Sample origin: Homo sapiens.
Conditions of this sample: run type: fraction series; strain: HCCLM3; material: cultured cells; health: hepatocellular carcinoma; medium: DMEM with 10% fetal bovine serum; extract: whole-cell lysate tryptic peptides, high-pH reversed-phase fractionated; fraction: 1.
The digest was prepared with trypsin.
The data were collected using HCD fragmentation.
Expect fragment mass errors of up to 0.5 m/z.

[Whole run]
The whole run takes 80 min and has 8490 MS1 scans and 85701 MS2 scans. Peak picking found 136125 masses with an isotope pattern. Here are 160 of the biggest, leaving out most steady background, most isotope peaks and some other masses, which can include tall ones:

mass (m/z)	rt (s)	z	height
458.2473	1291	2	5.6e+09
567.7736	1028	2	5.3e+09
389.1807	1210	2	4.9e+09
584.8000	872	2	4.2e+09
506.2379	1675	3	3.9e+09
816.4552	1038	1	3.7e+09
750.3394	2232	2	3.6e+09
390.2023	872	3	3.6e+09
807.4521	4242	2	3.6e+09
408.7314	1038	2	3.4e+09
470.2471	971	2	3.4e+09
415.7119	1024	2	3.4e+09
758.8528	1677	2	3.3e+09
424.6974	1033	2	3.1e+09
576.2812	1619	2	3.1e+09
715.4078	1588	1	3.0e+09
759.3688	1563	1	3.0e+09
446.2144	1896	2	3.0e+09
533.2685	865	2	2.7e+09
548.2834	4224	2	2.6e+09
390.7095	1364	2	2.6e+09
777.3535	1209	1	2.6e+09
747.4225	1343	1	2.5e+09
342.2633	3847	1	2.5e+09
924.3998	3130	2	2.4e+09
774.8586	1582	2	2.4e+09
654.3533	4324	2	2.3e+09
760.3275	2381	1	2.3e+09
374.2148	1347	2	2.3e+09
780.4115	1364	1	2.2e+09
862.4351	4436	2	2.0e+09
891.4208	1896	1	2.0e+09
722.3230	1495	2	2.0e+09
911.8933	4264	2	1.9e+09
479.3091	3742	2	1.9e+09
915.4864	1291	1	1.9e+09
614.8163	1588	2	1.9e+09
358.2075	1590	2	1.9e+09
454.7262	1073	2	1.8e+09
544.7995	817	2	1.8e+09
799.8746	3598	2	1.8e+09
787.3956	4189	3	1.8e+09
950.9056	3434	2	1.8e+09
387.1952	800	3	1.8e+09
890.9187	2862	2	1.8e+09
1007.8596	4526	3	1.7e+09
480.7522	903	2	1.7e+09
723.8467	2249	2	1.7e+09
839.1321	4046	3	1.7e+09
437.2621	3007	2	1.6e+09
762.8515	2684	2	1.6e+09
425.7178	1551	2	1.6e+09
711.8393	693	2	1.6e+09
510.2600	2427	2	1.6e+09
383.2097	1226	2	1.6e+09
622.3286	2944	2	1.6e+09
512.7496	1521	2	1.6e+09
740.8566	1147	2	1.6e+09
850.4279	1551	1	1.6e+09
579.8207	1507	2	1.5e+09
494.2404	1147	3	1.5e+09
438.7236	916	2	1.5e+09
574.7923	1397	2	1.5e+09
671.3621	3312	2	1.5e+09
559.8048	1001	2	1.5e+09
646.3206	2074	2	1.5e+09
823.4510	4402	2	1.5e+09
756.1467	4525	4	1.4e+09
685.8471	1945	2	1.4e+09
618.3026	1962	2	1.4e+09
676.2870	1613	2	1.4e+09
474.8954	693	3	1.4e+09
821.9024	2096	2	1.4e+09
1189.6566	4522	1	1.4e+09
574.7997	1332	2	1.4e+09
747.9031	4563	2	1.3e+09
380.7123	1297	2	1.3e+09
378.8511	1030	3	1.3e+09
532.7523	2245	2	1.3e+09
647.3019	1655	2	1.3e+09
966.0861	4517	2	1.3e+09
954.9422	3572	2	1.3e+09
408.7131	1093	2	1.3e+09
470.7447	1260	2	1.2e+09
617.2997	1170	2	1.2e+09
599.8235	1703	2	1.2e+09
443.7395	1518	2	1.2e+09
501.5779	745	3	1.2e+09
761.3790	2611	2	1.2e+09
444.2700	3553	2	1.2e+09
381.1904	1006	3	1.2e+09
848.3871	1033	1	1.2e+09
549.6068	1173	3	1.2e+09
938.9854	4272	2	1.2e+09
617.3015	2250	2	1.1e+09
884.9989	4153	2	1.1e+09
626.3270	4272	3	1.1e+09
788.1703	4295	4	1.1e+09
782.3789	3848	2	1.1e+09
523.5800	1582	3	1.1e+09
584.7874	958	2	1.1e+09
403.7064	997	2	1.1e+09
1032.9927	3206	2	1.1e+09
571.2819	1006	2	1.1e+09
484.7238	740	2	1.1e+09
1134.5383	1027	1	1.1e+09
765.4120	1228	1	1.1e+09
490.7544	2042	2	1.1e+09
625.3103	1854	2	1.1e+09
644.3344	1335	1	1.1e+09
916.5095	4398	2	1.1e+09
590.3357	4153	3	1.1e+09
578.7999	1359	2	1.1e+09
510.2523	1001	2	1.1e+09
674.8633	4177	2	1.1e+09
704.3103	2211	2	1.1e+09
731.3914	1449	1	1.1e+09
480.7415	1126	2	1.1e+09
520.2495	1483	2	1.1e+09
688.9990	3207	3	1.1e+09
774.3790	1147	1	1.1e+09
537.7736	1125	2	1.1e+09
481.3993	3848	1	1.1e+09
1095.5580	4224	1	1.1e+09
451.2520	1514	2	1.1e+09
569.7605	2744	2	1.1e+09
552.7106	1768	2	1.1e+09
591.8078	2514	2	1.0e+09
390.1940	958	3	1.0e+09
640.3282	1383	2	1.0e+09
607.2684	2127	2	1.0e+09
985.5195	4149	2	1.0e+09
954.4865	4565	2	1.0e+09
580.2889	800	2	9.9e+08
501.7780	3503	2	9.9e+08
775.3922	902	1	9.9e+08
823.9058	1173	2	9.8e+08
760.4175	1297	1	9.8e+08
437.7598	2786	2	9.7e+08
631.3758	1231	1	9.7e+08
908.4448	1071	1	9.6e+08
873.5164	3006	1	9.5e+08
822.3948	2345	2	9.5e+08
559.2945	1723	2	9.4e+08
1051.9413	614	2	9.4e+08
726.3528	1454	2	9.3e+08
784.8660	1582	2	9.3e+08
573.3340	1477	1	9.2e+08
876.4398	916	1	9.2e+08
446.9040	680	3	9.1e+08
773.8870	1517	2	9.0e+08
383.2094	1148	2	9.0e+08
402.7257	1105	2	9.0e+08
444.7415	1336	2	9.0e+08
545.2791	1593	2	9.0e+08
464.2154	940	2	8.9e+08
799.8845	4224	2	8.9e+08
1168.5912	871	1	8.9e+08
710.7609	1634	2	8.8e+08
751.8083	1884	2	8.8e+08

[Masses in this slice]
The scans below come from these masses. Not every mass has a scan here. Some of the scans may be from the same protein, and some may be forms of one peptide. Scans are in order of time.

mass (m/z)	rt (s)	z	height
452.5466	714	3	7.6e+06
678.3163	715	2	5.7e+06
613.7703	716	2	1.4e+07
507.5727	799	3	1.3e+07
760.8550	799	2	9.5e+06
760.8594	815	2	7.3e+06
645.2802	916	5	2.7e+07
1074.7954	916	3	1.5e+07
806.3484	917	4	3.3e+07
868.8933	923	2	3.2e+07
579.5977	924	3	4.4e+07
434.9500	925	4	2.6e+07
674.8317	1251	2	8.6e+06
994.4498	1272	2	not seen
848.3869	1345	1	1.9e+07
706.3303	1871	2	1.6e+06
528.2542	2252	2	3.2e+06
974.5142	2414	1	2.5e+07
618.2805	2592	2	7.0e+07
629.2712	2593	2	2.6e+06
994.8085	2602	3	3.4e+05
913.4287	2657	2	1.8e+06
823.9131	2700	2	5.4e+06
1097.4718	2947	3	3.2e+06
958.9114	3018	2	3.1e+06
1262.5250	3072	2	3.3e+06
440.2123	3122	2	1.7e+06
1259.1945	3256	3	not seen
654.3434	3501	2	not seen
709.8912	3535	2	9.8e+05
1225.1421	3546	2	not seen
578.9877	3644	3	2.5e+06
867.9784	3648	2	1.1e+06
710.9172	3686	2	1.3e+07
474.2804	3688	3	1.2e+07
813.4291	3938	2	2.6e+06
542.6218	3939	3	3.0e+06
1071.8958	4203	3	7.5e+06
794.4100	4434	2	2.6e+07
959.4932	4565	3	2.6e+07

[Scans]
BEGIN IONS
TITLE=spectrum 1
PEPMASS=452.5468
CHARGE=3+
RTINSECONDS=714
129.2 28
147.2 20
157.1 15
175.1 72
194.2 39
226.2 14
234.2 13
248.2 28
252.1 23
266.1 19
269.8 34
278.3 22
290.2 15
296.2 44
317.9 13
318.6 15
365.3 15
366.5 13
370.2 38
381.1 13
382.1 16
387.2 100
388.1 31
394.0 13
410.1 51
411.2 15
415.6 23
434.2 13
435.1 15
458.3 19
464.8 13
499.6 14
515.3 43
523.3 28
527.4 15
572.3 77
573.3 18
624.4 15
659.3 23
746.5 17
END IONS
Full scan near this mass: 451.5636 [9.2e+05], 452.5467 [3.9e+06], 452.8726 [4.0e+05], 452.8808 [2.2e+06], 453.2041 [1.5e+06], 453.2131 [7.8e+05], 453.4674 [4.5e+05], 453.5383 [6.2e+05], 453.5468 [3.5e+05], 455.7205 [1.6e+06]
Candidates, best first:
- SAHNISSSGGAPDR, almost certain, 99%
Ions assigned:
y1 175.1
y3++ 194.2
y2 290.2
b3 296.2
y3-NH3 370.2
y3 387.2
y3 13C 388.1
b4 410.1
b4 13C 411.2
y4 458.3
y10-H2O++ 464.8
y5 515.3
b5 523.3
y6 572.3
y6 13C 573.3
y7 659.3
y8 746.5

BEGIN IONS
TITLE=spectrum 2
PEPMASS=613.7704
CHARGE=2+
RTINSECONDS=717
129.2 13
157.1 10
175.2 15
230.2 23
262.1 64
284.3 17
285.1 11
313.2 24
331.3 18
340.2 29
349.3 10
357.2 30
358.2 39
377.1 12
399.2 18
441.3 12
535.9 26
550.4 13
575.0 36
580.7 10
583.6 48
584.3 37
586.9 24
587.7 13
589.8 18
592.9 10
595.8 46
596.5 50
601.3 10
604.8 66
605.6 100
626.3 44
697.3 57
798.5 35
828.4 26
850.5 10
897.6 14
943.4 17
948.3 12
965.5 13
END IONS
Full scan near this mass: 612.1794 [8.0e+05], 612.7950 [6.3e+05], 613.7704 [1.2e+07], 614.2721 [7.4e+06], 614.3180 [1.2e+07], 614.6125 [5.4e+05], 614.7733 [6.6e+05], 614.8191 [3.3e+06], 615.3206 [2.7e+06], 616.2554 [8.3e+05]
Candidates, best first: no peptide assigned

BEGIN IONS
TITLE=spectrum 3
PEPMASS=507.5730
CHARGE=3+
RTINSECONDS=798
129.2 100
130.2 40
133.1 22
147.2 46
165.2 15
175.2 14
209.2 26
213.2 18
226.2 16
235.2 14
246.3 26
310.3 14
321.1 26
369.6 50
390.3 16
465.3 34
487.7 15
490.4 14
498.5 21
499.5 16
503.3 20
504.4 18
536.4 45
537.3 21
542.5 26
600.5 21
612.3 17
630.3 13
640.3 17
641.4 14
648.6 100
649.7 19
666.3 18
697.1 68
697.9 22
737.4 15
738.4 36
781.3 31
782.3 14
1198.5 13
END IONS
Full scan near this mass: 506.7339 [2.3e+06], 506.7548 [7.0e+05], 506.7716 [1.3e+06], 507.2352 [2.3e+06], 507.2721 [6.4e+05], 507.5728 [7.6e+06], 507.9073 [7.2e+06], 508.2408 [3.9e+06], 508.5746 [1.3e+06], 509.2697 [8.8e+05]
Candidates, best first:
- KPPDSSKDEC[Carbamidomethyl]MVK, almost certain, 99%
Ions assigned:
y1-H2O 129.2
y1 147.2
b2-NH3 209.2
b2 226.2
y2 246.3
y12+++ 465.3
y4 537.3
y9++ 542.5
b6 612.3
y11++ 648.6
y5 666.3
y12++ 697.1
y6 781.3
y6 13C 782.3
y10 1198.5

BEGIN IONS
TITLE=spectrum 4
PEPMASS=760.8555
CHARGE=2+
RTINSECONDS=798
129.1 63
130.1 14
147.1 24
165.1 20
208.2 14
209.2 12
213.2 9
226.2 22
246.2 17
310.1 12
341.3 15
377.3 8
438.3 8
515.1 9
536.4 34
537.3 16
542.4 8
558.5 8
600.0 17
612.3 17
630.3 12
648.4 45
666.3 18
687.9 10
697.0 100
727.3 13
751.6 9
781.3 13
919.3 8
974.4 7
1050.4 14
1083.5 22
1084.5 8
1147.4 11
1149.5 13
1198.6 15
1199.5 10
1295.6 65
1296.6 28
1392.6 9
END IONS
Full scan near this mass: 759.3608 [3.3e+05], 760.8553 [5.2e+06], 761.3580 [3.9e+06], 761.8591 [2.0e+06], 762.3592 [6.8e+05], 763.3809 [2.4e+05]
Same neutral mass as scan 3, at another charge and at about the same time. Shared peaks include that scan's y2, y4, y5, y6, y9++, y10, y11++ and y12++.
Candidates, best first:
- KPPDSSKDEC[Carbamidomethyl]MVK, almost certain, 99%
Ions assigned:
y1-H2O 129.1
y1 147.1
b2-H2O 208.2
b2 226.2
y2 246.2
y3 377.3
b4 438.3
y4 537.3
y9++ 542.4
y10++ 600.0
b6 612.3
y11++ 648.4
y5 666.3
b12++ or y12-H2O++ 687.9
y12++ 697.0
y6 781.3
y9 1083.5
y9 13C 1084.5
y10 1198.6
y10 13C 1199.5
y11 1295.6
y11 13C 1296.6
y12 1392.6

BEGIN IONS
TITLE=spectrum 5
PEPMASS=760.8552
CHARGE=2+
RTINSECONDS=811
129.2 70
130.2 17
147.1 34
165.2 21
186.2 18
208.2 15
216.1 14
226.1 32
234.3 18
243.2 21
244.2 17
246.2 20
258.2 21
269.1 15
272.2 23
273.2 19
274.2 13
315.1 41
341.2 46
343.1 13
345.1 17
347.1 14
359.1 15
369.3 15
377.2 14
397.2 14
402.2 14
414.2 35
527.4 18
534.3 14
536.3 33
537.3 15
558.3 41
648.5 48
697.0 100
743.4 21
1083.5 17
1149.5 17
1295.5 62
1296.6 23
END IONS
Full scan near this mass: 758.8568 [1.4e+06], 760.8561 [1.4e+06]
Same precursor as scan 4 and at about the same time. The peaks in common include that scan's b2, y1, y2, y3, y9, y11, y11++ and y12++.
Candidates, best first:
- KPPDSSKDEC[Carbamidomethyl]MVK, almost certain, 99%
Ions assigned:
y1-H2O 129.2
y1 147.1
b2-H2O 208.2
b2 226.1
y2 246.2
y3-H2O 359.1
y3 377.2
y11++ 648.5
y12++ 697.0
y9 1083.5
y11 1295.5
y11 13C 1296.6

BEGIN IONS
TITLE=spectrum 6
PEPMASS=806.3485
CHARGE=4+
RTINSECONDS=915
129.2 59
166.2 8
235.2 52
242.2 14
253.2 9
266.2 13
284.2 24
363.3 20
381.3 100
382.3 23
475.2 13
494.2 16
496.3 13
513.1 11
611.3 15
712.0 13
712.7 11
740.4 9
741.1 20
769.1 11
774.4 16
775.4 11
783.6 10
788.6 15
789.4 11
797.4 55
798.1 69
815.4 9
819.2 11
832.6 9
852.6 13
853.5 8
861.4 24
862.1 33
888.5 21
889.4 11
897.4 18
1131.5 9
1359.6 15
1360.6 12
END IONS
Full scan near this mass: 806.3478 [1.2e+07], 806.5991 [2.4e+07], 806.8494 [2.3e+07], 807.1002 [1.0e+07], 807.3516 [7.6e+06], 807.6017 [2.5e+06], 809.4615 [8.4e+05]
Candidates, best first:
- LKTDNAGDQHGGGGGGGGGAGAAGGGGGGENYDDPHK, highly likely, 90%
Ions assigned:
y1-H2O 129.2
b2 242.2
y2-H2O 266.2
y2 284.2
y3-H2O 363.3
y3 381.3
y3 13C 382.3
y4 496.3
b18+++ 513.1
y5 611.3
b16++ 712.0
b17++ 740.4
b18++ 769.1
y6 774.4
b19-H2O++ 788.6
b19++ 797.4
b8 815.4
b21-H2O++ 852.6
b21++ 861.4
y7 888.5
y7 13C 889.4
b22++ 897.4
y10 1131.5
y14 1359.6
y14 13C 1360.6

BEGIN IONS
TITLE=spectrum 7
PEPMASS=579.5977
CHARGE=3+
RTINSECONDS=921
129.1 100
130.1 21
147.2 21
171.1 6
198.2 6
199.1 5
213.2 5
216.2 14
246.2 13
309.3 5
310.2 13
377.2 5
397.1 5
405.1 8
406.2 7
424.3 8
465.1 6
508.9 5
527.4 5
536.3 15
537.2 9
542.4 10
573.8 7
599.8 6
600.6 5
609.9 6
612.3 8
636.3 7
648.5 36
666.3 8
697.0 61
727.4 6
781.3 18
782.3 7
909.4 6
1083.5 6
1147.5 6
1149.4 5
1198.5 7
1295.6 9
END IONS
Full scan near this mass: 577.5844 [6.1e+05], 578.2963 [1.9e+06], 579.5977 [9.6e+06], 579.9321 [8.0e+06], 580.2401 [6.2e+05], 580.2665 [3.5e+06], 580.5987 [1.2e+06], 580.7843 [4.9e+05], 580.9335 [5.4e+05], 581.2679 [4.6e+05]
Compared with scan 3, the neutral mass is about 216.07 Da heavier. Recurring here: scan 3's y2, y4, y5, y6, y9++, y10, y11++ and y12++.
Candidates, best first:
- ESKPPDSSKDEC[Carbamidomethyl]MVK, almost certain, 99%
Ions assigned:
y1-H2O 129.1
y1 147.2
y2 246.2
y3 377.2
b4-H2O 424.3
b10-H2O++ 527.4
b10++ 536.3
y4 537.2
y9++ 542.4
precursor-H2O+++ 573.8
y10++ 599.8
b6-H2O 636.3
y11++ 648.5
y5 666.3
y12++ 697.0
y6 781.3
y6 13C 782.3
y7 909.4
y9 1083.5
y10 1198.5
y11 1295.6

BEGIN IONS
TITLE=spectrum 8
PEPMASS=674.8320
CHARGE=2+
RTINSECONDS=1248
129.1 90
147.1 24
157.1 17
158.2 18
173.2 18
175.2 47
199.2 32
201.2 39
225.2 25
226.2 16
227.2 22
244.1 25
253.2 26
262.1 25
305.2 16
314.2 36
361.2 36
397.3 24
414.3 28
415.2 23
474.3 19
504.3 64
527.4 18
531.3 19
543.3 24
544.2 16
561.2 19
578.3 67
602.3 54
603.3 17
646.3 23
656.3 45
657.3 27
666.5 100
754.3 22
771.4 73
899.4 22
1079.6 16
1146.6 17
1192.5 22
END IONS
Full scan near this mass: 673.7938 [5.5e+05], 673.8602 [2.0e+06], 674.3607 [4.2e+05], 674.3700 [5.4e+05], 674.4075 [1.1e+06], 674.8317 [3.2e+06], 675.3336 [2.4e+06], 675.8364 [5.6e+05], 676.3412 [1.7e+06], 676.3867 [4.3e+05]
Candidates, best first:
- RLQEEDQQFR, almost certain, 99%
Ions assigned:
a1 129.1
y1-H2O 157.1
y1-NH3 158.2
y1 175.2
b2-NH3 253.2
y2-NH3 305.2
b4 527.4
y8-H2O++ 531.3
y4-NH3 561.2
y4 578.3
b5 656.3
b6-NH3 754.3
b6 771.4
b7 899.4
y8 1079.6
a9 1146.6
y9 1192.5

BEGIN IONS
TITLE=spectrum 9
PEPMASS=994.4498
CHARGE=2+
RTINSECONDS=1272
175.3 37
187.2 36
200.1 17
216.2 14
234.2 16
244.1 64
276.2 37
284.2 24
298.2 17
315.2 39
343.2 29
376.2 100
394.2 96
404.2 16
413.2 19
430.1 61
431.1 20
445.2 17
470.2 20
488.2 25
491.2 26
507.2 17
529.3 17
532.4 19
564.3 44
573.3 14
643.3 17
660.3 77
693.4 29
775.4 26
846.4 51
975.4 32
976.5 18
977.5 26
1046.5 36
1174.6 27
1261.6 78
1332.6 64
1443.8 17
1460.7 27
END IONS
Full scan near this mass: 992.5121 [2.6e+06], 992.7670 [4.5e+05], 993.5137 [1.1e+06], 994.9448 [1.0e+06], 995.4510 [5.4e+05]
Candidates, best first: unassigned

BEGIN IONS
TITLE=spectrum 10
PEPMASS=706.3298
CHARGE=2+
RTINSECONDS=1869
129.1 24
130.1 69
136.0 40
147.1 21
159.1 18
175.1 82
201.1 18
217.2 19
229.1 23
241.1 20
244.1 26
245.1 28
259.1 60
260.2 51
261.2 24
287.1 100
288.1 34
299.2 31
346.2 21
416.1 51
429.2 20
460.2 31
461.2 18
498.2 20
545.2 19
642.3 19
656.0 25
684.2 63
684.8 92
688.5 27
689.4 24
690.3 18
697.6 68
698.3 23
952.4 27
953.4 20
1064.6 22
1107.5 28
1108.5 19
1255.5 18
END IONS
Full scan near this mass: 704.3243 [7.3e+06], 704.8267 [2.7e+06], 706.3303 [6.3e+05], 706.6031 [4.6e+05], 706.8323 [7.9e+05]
Candidates, best first: no confident match

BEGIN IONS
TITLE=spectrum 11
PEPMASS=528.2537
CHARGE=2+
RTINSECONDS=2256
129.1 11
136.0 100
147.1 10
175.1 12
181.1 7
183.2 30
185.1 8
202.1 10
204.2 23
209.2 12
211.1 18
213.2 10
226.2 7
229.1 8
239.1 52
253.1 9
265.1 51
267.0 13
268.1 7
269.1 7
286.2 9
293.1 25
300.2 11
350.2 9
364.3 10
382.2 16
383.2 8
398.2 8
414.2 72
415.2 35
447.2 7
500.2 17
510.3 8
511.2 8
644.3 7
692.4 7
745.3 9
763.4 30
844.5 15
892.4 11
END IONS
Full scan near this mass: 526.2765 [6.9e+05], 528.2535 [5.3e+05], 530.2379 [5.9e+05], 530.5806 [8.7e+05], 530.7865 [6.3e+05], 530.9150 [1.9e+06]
Candidates, best first:
- YEAYDPIGK, almost certain, 99%
Ions assigned:
y1-H2O 129.1
y1 147.1
y2 204.2
a2 265.1
b2 293.1
y3-NH3 300.2
b3 364.3
y7++ 382.2
y4 414.2
y6 692.4
y7-H2O 745.3
y7 763.4
y8 892.4

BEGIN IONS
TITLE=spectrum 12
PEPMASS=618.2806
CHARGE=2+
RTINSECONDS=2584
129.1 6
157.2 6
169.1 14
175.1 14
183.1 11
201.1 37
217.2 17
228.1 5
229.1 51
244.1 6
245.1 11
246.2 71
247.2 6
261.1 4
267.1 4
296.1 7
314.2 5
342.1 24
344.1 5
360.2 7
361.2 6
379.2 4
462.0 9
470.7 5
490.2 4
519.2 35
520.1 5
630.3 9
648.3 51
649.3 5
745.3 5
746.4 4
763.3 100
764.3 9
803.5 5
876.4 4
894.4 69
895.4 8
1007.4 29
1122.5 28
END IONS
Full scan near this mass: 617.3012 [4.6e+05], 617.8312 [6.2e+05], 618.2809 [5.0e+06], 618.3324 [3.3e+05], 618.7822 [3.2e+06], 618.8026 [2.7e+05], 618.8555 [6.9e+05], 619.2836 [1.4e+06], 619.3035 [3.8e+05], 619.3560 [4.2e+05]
Candidates, best first:
- LDLMDEGTDAR, almost certain, 99%
Ions assigned:
y1-H2O 157.2
y1 175.1
a2 201.1
y2-H2O 228.1
b2 229.1
y2 246.2
a3 314.2
b3 342.1
y3-NH3 344.1
y3 361.2
y5 519.2
y5 13C 520.1
y6-H2O 630.3
y6 648.3
y6 13C 649.3
y7-H2O 745.3
y7 763.3
y7 13C 764.3
y8-H2O 876.4
y8 894.4
y8 13C 895.4
y9 1007.4
y10 1122.5

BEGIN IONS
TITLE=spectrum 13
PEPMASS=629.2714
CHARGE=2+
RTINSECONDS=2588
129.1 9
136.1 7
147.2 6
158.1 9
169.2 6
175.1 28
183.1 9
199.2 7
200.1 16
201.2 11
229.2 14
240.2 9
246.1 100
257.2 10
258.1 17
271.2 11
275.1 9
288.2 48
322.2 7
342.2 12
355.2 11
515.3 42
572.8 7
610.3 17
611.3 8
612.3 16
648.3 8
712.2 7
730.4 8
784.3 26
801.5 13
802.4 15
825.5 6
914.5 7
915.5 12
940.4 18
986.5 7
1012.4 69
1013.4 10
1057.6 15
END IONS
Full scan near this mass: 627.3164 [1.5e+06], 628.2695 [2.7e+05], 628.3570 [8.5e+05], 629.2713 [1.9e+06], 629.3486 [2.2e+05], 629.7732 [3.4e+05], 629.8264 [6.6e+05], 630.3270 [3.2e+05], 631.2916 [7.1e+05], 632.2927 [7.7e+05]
Compared with scan 12, this peptide measures about 21.98 Da heavier. The peaks in common include scan 12's b2, b3, y1, y2 and y6.
Candidates, best first:
- LDLMDEGTDAR, carrying a sodium ion in place of a proton (+21.982 Da) at an undetermined site, highly likely, 90%
Ions assigned:
y1-NH3 158.1
y1 175.1
b2 229.2
y2 246.1
b3 342.2
y9++ 515.3
y10++ 572.8
b5 610.3
b5 13C 611.3
y6 648.3
b9 1012.4
b9 13C 1013.4

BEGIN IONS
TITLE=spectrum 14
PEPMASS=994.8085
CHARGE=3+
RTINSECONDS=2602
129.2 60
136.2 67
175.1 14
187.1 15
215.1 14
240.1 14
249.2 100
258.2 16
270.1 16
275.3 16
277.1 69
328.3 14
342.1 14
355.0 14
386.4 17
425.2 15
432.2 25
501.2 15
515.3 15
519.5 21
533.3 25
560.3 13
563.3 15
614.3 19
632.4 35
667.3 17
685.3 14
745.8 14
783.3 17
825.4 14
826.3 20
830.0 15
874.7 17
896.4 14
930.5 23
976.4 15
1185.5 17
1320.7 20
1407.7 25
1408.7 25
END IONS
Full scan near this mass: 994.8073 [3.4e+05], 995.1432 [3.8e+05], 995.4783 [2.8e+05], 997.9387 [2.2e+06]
Candidates, best first:
- YLVDGTKPNAGSEEISSEDDELVEEKK with an M+1 precursor, highly likely, 90%
Ions assigned:
y1-H2O 129.2
imm(Y) 136.2
a2 249.2
y2-NH3 or y4-H2O++ 258.2
y2 275.3
b2 277.1
y3-H2O 386.4
y4-H2O 515.3
y4 533.3
y5-H2O 614.3
y5 632.4
b13++ 667.3
y14++ or y23-H2O+++ 825.4
b18-H2O++ 930.5
y11 1320.7
y12 1407.7
y12 13C 1408.7

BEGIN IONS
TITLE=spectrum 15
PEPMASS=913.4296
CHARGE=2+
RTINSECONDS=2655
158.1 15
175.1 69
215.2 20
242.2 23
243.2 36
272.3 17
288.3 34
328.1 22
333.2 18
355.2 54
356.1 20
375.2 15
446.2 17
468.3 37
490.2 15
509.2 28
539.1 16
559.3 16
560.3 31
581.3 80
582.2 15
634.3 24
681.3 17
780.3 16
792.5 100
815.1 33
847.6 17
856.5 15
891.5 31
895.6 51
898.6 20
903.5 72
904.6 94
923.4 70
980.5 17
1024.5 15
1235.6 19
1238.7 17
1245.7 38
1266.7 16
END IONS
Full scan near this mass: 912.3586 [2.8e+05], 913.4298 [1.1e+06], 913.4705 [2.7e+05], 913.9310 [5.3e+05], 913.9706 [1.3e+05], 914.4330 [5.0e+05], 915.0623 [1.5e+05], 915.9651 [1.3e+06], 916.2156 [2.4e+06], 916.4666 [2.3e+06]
Candidates, best first:
- IEGSGDQVDTLELSGGAR with a sodium ion in place of a proton (+21.982 Da); the site is not settled, about even, 40%
Ions assigned:
y1-NH3 158.1
y1 175.1
a2 215.2
b2 243.2
a3 272.3
y11++ 559.3
y6 560.3
b6 581.3
b6 13C 582.2
a7 681.3
a8 780.3
y16++ 792.5
y9 903.5
precursor-H2O++ 904.6
b9 923.4
b10 1024.5
y12 1245.7
b12 1266.7

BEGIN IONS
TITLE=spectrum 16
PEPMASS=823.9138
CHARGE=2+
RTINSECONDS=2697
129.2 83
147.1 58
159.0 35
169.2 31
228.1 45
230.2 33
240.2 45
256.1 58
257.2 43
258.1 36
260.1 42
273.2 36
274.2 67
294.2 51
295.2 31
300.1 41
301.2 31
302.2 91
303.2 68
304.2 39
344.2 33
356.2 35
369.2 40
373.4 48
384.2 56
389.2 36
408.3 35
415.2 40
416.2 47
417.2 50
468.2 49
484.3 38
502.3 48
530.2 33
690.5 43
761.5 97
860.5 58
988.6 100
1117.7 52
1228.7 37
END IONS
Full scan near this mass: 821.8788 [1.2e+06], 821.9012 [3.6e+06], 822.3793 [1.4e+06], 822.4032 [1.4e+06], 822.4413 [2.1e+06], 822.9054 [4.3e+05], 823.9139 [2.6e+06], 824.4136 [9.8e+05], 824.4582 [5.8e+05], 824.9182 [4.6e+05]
Candidates, best first:
- DGTQQEGAVASTELLK, almost certain, 99%
Ions assigned:
y1 147.1
b3-H2O 256.1
y2 260.1
b3 274.2
y3 373.4
b4-H2O 384.2
y4 502.3
b5 530.2
y6 690.5
y7 761.5
y8 860.5
y10 988.6
y11 1117.7

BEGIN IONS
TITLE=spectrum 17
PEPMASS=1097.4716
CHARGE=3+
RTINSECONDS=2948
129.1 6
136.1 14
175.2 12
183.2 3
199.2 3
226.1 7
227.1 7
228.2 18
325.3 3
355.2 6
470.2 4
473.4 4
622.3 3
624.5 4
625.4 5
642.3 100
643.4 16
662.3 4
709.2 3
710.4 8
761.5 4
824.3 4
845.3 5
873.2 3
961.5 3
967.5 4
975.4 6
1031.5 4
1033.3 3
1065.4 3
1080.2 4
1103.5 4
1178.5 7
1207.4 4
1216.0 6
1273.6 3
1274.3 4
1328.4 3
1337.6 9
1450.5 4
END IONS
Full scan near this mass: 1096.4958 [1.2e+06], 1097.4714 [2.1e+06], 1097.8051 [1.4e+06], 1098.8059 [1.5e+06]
Candidates, best first:
- AGVYPEKDQAENEDGAQENTFSMDPQLER + a sodium ion in place of a proton (+21.982 Da) (site open), about even, 40%
Ions assigned:
b2 129.1
imm(Y) 136.1
y1 175.2
b3 228.2
b5-H2O 470.2
y5-NH3 625.4
y5 642.3
y5 13C 643.4
y8 975.4
a10 1031.5
y21++ 1216.0
y22++ 1273.6
y11 1337.6
y25++ 1450.5

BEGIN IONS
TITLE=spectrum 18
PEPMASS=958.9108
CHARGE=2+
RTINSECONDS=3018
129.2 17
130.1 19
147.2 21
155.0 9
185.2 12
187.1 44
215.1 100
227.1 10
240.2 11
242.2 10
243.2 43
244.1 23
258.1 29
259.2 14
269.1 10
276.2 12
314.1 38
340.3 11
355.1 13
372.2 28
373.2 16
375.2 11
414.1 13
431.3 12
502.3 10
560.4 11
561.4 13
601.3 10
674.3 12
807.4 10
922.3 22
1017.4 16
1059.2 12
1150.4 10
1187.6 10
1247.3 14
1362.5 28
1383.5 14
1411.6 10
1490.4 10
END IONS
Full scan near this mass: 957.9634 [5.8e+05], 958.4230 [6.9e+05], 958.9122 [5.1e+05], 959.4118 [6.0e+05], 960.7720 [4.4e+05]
Candidates, best first:
- DVVIQDDDVEC[Carbamidomethyl]TMVEK + a sodium ion in place of a proton (+21.982 Da) (site open), highly likely, 90%
Ions assigned:
y1-H2O 129.2
y1-NH3 130.1
y1 147.2
a2 187.1
b2 215.1
y2-H2O 258.1
y2 276.2
b3 314.1
y3 375.2
y8 1017.4
b10 1150.4
y10 1247.3
y11 1362.5
a12 1383.5
b12 1411.6
y12 1490.4

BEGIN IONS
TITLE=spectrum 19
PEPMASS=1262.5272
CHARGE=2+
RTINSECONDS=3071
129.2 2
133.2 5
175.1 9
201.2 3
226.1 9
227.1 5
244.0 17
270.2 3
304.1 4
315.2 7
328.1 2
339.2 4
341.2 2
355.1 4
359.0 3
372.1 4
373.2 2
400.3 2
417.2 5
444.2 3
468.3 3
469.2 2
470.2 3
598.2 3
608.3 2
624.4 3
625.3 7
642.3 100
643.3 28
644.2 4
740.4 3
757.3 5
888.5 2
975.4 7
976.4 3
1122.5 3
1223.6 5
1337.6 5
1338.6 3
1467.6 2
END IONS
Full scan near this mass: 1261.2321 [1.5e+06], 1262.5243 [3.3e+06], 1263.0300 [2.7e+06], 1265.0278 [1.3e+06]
Candidates, best first:
- DQAENEDGAQENTFSMDPQLER, almost certain, 99%
Ions assigned:
y1 175.1
b2-H2O 226.1
b2 244.0
y2 304.1
b3 315.2
y3-NH3 400.3
y3 417.2
b4 444.2
y5-H2O 624.4
y5-NH3 625.3
y5 642.3
y5 13C 643.3
y6-NH3 740.4
y6 757.3
y7 888.5
y8 975.4
y8 13C 976.4
y9 1122.5
y10 1223.6
y11 1337.6
y11 13C 1338.6

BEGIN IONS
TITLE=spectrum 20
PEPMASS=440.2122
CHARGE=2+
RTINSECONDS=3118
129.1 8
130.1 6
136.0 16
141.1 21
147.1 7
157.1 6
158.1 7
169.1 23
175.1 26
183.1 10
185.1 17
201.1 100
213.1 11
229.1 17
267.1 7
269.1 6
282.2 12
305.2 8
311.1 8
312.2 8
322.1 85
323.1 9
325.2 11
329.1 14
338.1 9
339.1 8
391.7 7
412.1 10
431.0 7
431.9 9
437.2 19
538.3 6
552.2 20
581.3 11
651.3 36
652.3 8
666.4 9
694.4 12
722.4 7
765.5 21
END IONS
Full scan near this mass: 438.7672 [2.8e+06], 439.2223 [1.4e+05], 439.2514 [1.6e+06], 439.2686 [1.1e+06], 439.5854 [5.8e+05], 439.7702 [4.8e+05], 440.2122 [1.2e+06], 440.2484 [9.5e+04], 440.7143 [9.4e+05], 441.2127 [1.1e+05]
Candidates, best first:
- DLVDDFR, highly likely, 95%
Ions assigned:
y1-H2O 157.1
y1-NH3 158.1
y1 175.1
a2 201.1
b2 229.1
y2-NH3 305.2
y2 322.1
y3 437.2
y4 552.2
y5 651.3
y5 13C 652.3

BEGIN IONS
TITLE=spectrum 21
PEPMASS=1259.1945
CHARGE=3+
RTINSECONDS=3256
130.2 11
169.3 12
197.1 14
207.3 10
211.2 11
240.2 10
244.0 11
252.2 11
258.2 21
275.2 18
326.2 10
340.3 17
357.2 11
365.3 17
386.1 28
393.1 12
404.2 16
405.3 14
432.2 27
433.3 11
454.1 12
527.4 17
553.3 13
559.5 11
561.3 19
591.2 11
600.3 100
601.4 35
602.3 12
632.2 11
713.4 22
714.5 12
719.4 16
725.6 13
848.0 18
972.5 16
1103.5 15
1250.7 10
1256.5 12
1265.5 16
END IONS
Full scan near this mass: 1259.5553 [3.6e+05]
Candidates, best first: unidentified

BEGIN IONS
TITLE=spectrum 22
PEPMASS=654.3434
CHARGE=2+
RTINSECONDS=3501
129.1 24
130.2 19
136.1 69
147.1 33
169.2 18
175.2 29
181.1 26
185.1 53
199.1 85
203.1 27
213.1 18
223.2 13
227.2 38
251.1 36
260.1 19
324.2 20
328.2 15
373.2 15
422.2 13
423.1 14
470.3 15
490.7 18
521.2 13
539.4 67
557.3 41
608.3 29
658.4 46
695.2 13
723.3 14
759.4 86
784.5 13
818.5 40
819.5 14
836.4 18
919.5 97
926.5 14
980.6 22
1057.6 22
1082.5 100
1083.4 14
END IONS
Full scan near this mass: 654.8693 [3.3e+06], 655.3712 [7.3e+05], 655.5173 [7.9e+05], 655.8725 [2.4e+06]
Candidates, best first:
- VLDFC[Carbamidomethyl]YHLLK, almost certain, 98%
Ions assigned:
y1-H2O 129.1
imm(Y) 136.1
y1 147.1
a2 185.1
b2 213.1
y2 260.1
b3 328.2
y3 373.2
y7++ 490.7
y7 980.6

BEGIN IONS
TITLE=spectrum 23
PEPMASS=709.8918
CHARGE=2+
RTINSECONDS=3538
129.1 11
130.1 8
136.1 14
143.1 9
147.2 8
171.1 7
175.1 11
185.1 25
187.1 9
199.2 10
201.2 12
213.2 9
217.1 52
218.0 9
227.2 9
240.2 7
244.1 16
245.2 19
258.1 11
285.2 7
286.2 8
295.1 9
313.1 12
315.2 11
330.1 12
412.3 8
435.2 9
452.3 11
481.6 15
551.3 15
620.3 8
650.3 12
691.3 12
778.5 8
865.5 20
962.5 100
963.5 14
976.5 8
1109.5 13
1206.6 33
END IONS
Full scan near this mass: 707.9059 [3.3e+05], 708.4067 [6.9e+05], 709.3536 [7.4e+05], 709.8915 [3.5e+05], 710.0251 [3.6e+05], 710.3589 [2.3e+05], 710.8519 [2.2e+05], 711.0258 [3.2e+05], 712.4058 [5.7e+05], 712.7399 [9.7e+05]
Candidates, best first:
- VLPFPSQVVYNR, almost certain, 99%
Ions assigned:
imm(Y) 136.1
y1 175.1
a2 185.1
b2 213.2
y3-NH3 435.2
y3 452.3
y4 551.3
y5 650.3
y6 778.5
y7 865.5
y8 962.5
y8 13C 963.5
y9 1109.5
y10 1206.6

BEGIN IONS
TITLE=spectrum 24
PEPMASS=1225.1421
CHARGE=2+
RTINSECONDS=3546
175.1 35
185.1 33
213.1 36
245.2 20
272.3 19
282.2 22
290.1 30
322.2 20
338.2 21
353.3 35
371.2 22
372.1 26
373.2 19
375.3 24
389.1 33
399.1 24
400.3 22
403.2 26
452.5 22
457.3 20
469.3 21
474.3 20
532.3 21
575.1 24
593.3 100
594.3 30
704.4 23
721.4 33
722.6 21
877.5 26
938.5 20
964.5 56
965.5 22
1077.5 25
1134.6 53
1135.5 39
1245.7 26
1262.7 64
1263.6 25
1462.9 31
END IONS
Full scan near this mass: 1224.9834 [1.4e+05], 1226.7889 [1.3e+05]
Candidates, best first:
- IVSAMLENESIQGLSGVKPTGYR, almost certain, 99%
Ions assigned:
y1 175.1
a2 185.1
b2 213.1
a3 272.3
b3-H2O 282.2
y2 338.2
b4-H2O 353.3
b4 371.2
a5 474.3
y5 593.3
y5 13C 594.3
y6-NH3 704.4
y6 721.4
y8 877.5
y9 964.5
y9 13C 965.5
y10 1077.5
y11 1134.6
y11 13C 1135.5
y12-NH3 1245.7
y12 1262.7
y12 13C 1263.6
y14 1462.9

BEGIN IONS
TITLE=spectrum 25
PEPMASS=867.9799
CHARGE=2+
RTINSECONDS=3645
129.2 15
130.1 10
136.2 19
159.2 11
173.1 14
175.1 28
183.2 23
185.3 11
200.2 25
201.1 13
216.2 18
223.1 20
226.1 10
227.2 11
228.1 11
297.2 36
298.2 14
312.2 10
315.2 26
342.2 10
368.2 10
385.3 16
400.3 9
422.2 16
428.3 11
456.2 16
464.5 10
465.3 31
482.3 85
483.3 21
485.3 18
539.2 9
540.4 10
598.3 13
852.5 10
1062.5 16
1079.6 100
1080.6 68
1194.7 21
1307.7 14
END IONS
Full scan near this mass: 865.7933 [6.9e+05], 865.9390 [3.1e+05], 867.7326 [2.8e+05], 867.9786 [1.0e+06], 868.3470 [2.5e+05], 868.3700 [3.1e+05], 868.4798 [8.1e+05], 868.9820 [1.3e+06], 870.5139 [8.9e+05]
Candidates, best first:
- VTNILDPSYHIPPLR, almost certain, 99%
Ions assigned:
imm(Y) 136.2
a2 173.1
y1 175.1
b2-H2O 183.2
b2 201.1
b3-H2O 297.2
b3 315.2
y3-NH3 368.2
y3 385.3
a4 400.3
b4 428.3
y4-NH3 465.3
y4 482.3
y4 13C 483.3
y9++ 540.4
y9 1079.6
y9 13C 1080.6
y10 1194.7
y11 1307.7

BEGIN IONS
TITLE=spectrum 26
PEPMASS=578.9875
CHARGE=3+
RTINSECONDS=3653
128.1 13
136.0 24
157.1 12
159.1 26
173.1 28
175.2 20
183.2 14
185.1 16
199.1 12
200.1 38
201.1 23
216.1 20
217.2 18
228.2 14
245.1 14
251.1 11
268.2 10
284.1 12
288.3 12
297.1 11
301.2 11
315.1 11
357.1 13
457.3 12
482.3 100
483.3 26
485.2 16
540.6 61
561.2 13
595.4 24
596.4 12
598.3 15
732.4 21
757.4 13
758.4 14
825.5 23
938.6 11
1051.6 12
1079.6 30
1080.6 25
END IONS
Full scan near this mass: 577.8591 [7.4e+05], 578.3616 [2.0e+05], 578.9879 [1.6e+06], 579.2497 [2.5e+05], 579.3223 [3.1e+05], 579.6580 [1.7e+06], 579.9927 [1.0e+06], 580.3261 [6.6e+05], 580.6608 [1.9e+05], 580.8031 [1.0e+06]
The same neutral mass as scan 25, at another charge and at about the same time. The peaks in common include scan 25's b3, y1, y4, y9 and y9++.
Candidates, best first:
- VTNILDPSYHIPPLR, almost certain, 99%
Ions assigned:
imm(Y) 136.0
y1-H2O 157.1
a2 173.1
y1 175.2
y2 288.3
b3-H2O 297.1
b3 315.1
y4 482.3
y4 13C 483.3
y9++ 540.6
y5 595.4
y5 13C 596.4
y10++ 598.3
y6 732.4
y9 1079.6
y9 13C 1080.6

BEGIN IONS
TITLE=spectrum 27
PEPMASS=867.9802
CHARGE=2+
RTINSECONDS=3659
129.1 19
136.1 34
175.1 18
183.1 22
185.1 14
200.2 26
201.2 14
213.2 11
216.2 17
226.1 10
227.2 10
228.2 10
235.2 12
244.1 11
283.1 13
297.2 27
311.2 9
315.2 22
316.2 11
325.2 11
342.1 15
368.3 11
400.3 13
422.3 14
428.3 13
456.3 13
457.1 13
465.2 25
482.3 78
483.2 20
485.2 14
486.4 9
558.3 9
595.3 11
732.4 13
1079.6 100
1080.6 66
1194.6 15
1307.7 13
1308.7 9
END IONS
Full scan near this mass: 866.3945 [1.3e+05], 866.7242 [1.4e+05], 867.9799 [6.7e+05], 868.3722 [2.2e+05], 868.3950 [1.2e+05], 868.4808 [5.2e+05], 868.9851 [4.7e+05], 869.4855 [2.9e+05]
The same precursor as scan 25 and at about the same time. Recurring here: scan 25's b3, b4, y1, y4, y9, y10 and y11.
Candidates, best first:
- VTNILDPSYHIPPLR, almost certain, 99%
Ions assigned:
imm(Y) 136.1
y1 175.1
b2-H2O 183.1
b3-H2O 297.2
b3 315.2
y3-NH3 368.3
a4 400.3
b4 428.3
y4-NH3 465.2
y4 482.3
y4 13C 483.2
y5 595.3
y6 732.4
y9 1079.6
y9 13C 1080.6
y10 1194.6
y11 1307.7
y11 13C 1308.7

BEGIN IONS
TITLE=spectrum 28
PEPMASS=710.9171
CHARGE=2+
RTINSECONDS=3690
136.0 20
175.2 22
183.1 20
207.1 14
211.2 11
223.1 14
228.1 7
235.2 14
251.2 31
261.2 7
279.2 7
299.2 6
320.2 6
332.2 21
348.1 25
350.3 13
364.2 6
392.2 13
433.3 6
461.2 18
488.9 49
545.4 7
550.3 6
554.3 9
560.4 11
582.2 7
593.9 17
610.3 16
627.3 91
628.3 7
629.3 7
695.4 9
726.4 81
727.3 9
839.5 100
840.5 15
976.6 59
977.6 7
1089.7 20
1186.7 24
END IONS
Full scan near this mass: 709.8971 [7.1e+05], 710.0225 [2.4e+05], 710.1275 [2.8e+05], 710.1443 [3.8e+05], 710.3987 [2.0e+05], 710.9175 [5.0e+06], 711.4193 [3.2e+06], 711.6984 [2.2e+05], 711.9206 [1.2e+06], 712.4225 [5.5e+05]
Candidates, best first:
- YAPLHLVPLIER, almost certain, 99%
Ions assigned:
y1 175.2
a2 207.1
b2 235.2
b3 332.2
b6++ 348.1
y6++ 364.2
y8++ 488.9
y9++ 545.4
b10-H2O++ 550.3
a5 554.3
b5 582.2
y10++ 593.9
y5-NH3 610.3
y5 627.3
y5 13C 628.3
b6 695.4
y6 726.4
y6 13C 727.3
y7 839.5
y7 13C 840.5
y8 976.6
y8 13C 977.6
y9 1089.7
y10 1186.7

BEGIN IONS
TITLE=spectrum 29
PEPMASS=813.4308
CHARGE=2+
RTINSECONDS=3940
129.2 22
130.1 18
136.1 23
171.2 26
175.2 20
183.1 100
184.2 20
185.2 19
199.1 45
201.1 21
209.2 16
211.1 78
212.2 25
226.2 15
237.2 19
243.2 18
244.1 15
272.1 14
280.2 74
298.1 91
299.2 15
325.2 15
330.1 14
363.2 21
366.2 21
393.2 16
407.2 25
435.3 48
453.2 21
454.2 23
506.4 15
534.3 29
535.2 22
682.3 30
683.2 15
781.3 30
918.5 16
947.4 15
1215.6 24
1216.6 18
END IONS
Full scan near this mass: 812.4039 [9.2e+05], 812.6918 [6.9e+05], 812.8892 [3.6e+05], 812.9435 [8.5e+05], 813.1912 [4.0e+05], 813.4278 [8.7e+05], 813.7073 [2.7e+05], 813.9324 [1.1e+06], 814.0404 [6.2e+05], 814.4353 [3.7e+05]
Candidates, best first:
- PLSLPSLHVFGDTDK, almost certain, 99%
Ions assigned:
a2 183.1
b2 211.1
b3-H2O 280.2
b3 298.1
y3 363.2
b4-H2O 393.2
y5 535.2
y6 682.3
y6 13C 683.2
y7 781.3
y8 918.5
y11 1215.6
y11 13C 1216.6

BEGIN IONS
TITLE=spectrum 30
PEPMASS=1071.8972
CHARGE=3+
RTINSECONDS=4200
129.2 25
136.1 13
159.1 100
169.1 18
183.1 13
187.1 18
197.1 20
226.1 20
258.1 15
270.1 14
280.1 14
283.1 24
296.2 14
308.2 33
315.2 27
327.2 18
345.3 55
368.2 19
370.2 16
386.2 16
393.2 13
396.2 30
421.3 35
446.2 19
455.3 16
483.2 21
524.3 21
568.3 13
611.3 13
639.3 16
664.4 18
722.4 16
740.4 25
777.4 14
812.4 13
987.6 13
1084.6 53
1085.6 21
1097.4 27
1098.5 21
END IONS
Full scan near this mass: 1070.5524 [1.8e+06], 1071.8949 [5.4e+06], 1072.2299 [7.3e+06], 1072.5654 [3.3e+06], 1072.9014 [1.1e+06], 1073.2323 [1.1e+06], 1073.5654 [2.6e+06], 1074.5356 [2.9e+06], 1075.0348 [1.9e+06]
Candidates, best first:
- GAWASEAYSPQGLKPVVSTEAPPIIFATPTK, highly likely, 90%
Ions assigned:
b2 or y1-H2O 129.2
imm(Y) 136.1
imm(W) 159.1
b3 315.2
y3-H2O 327.2
y3 345.3
b4-H2O 368.2
b4 386.2
y4 446.2
b5-H2O 455.3
y6 664.4
y7 777.4
y9 987.6
y10 1084.6
y10 13C 1085.6
y21++ 1097.4

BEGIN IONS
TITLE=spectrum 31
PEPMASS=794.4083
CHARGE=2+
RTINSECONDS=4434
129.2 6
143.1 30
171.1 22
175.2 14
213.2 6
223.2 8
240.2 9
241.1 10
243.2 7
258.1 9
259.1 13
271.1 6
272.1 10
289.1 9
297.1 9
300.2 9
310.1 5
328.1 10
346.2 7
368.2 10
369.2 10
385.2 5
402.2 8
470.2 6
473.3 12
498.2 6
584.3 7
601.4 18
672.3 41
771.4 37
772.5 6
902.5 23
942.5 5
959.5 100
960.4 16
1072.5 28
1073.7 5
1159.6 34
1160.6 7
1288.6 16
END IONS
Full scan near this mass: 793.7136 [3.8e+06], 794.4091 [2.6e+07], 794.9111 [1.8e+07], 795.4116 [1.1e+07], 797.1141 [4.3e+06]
Candidates, best first:
- GLEESLGMVAQALNR, almost certain, 99%
Ions assigned:
a2 143.1
b2 171.1
y1 175.2
y2-H2O 271.1
a3 or y2-NH3 272.1
y2 289.1
b3 300.2
y3-NH3 385.2
y3 402.2
y4 473.3
b5-H2O 498.2
y5-NH3 584.3
y5 601.4
y6 672.3
y7 771.4
y7 13C 772.5
y8 902.5
y9-NH3 942.5
y9 959.5
y9 13C 960.4
y10 1072.5
y10 13C 1073.7
y11 1159.6
y11 13C 1160.6
y12 1288.6

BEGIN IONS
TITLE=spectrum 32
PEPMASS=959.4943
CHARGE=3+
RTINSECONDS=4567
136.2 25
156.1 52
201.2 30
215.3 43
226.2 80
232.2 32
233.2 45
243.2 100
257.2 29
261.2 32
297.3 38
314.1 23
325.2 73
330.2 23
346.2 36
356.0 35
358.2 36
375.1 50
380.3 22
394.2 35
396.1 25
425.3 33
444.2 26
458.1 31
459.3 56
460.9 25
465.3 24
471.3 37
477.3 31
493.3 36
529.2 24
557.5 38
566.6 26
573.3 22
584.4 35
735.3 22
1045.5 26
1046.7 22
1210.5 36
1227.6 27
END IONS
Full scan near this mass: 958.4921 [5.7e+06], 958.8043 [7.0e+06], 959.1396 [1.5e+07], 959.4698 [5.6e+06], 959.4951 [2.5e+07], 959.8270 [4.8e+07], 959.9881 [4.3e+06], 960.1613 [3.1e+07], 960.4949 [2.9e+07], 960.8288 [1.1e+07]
Candidates, best first: none found

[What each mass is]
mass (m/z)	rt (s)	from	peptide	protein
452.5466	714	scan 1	SAHNISSSGGAPDR	MARK2
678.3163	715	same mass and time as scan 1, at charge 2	SAHNISSSGGAPDR	MARK2
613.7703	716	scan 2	no label	-
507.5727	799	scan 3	KPPDSSKDEC[Carbamidomethyl]MVK	TF of Bos taurus, a contaminant
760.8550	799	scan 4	KPPDSSKDEC[Carbamidomethyl]MVK	TF of Bos taurus, a contaminant
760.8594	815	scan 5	KPPDSSKDEC[Carbamidomethyl]MVK	TF of Bos taurus, a contaminant
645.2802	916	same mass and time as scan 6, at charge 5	LKTDNAGDQHGGGGGGGGGAGAAGGGGGGENYDDPHK	HNRNPL
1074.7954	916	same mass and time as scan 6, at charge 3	LKTDNAGDQHGGGGGGGGGAGAAGGGGGGENYDDPHK	HNRNPL
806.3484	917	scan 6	LKTDNAGDQHGGGGGGGGGAGAAGGGGGGENYDDPHK	HNRNPL
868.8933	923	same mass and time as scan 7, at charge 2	ESKPPDSSKDEC[Carbamidomethyl]MVK	TF of Bos taurus, a contaminant
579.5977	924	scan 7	ESKPPDSSKDEC[Carbamidomethyl]MVK	TF of Bos taurus, a contaminant
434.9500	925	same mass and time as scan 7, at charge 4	ESKPPDSSKDEC[Carbamidomethyl]MVK	TF of Bos taurus, a contaminant
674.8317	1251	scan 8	RLQEEDQQFR	GRB10
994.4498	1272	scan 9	no label	-
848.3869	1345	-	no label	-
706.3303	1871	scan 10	no label	-
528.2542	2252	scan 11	YEAYDPIGK	KIRREL1
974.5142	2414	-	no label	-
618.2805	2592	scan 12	LDLMDEGTDAR	DNM2 (or a close relative)
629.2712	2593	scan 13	LDLMDEGTDAR plus a sodium ion in place of a proton (+21.982 Da), site not determined	DNM2 (or a close relative)
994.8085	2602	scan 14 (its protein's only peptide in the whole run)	YLVDGTKPNAGSEEISSEDDELVEEKK with an M+1 precursor	AATF (rests on one peptide)
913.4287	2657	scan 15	IEGSGDQVDTLELSGGAR plus a sodium ion in place of a proton (+21.982 Da), site not determined (only a guess)	DNM2, if the peptide is right
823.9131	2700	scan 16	DGTQQEGAVASTELLK	KIRREL1
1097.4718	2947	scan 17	AGVYPEKDQAENEDGAQENTFSMDPQLER + a sodium ion in place of a proton (+21.982 Da) (site open) (only a guess)	DNM2, if the peptide is right
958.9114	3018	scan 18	DVVIQDDDVEC[Carbamidomethyl]TMVEK with a sodium ion in place of a proton (+21.982 Da); the site is not settled	PRKCA (or a close relative)
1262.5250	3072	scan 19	DQAENEDGAQENTFSMDPQLER	DNM2
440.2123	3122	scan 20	DLVDDFR	RINT1
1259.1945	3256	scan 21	no label	-
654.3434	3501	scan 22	VLDFC[Carbamidomethyl]YHLLK	CYFIP1
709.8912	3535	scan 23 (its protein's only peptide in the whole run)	VLPFPSQVVYNR	UST (rests on one peptide)
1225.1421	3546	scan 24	IVSAMLENESIQGLSGVKPTGYR	MYO5B
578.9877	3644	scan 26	VTNILDPSYHIPPLR	TM7SF3
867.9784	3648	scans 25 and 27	VTNILDPSYHIPPLR	TM7SF3
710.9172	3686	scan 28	YAPLHLVPLIER	CYFIP1 (or a close relative)
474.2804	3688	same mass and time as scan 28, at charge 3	YAPLHLVPLIER	CYFIP1 (or a close relative)
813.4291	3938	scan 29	PLSLPSLHVFGDTDK	OVCA2
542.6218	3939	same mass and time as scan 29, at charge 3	PLSLPSLHVFGDTDK	OVCA2
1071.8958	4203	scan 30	GAWASEAYSPQGLKPVVSTEAPPIIFATPTK	COX7A2L
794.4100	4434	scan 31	GLEESLGMVAQALNR	OVCA2
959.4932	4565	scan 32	no label	-

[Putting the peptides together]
- Scans 3, 4, 5 and 7: 2 peptides of Serotransferrin (TF, Q29443, Bos taurus), a common contaminant. These scans cover residues 351-365 of its 704 residues.
- Scans 11 and 16: 2 peptides of Kin of IRRE-like protein 1 (KIRREL1, Q96J84). These scans cover residues 159-174 and 721-729 of its 757 residues.
- Scans 12, 13 and 19: 2 peptides of Dynamin-2 (DNM2, P50570). These scans cover residues 207-217 and 630-651 of its 870 residues. 1 of the peptides could also come from a close relative. Scans 15 and 17 may belong here too.
- Scans 22 and 28: 2 peptides of Cytoplasmic FMR1-interacting protein 1 (CYFIP1, Q7L576). These scans cover residues 1054-1065 and 1176-1185 of its 1253 residues. 1 of the peptides could also come from a close relative.
- Scans 29 and 31: 2 peptides of Esterase OVCA2 (OVCA2, Q8WZ82). These scans cover residues 94-108 and 166-180 of its 227 residues.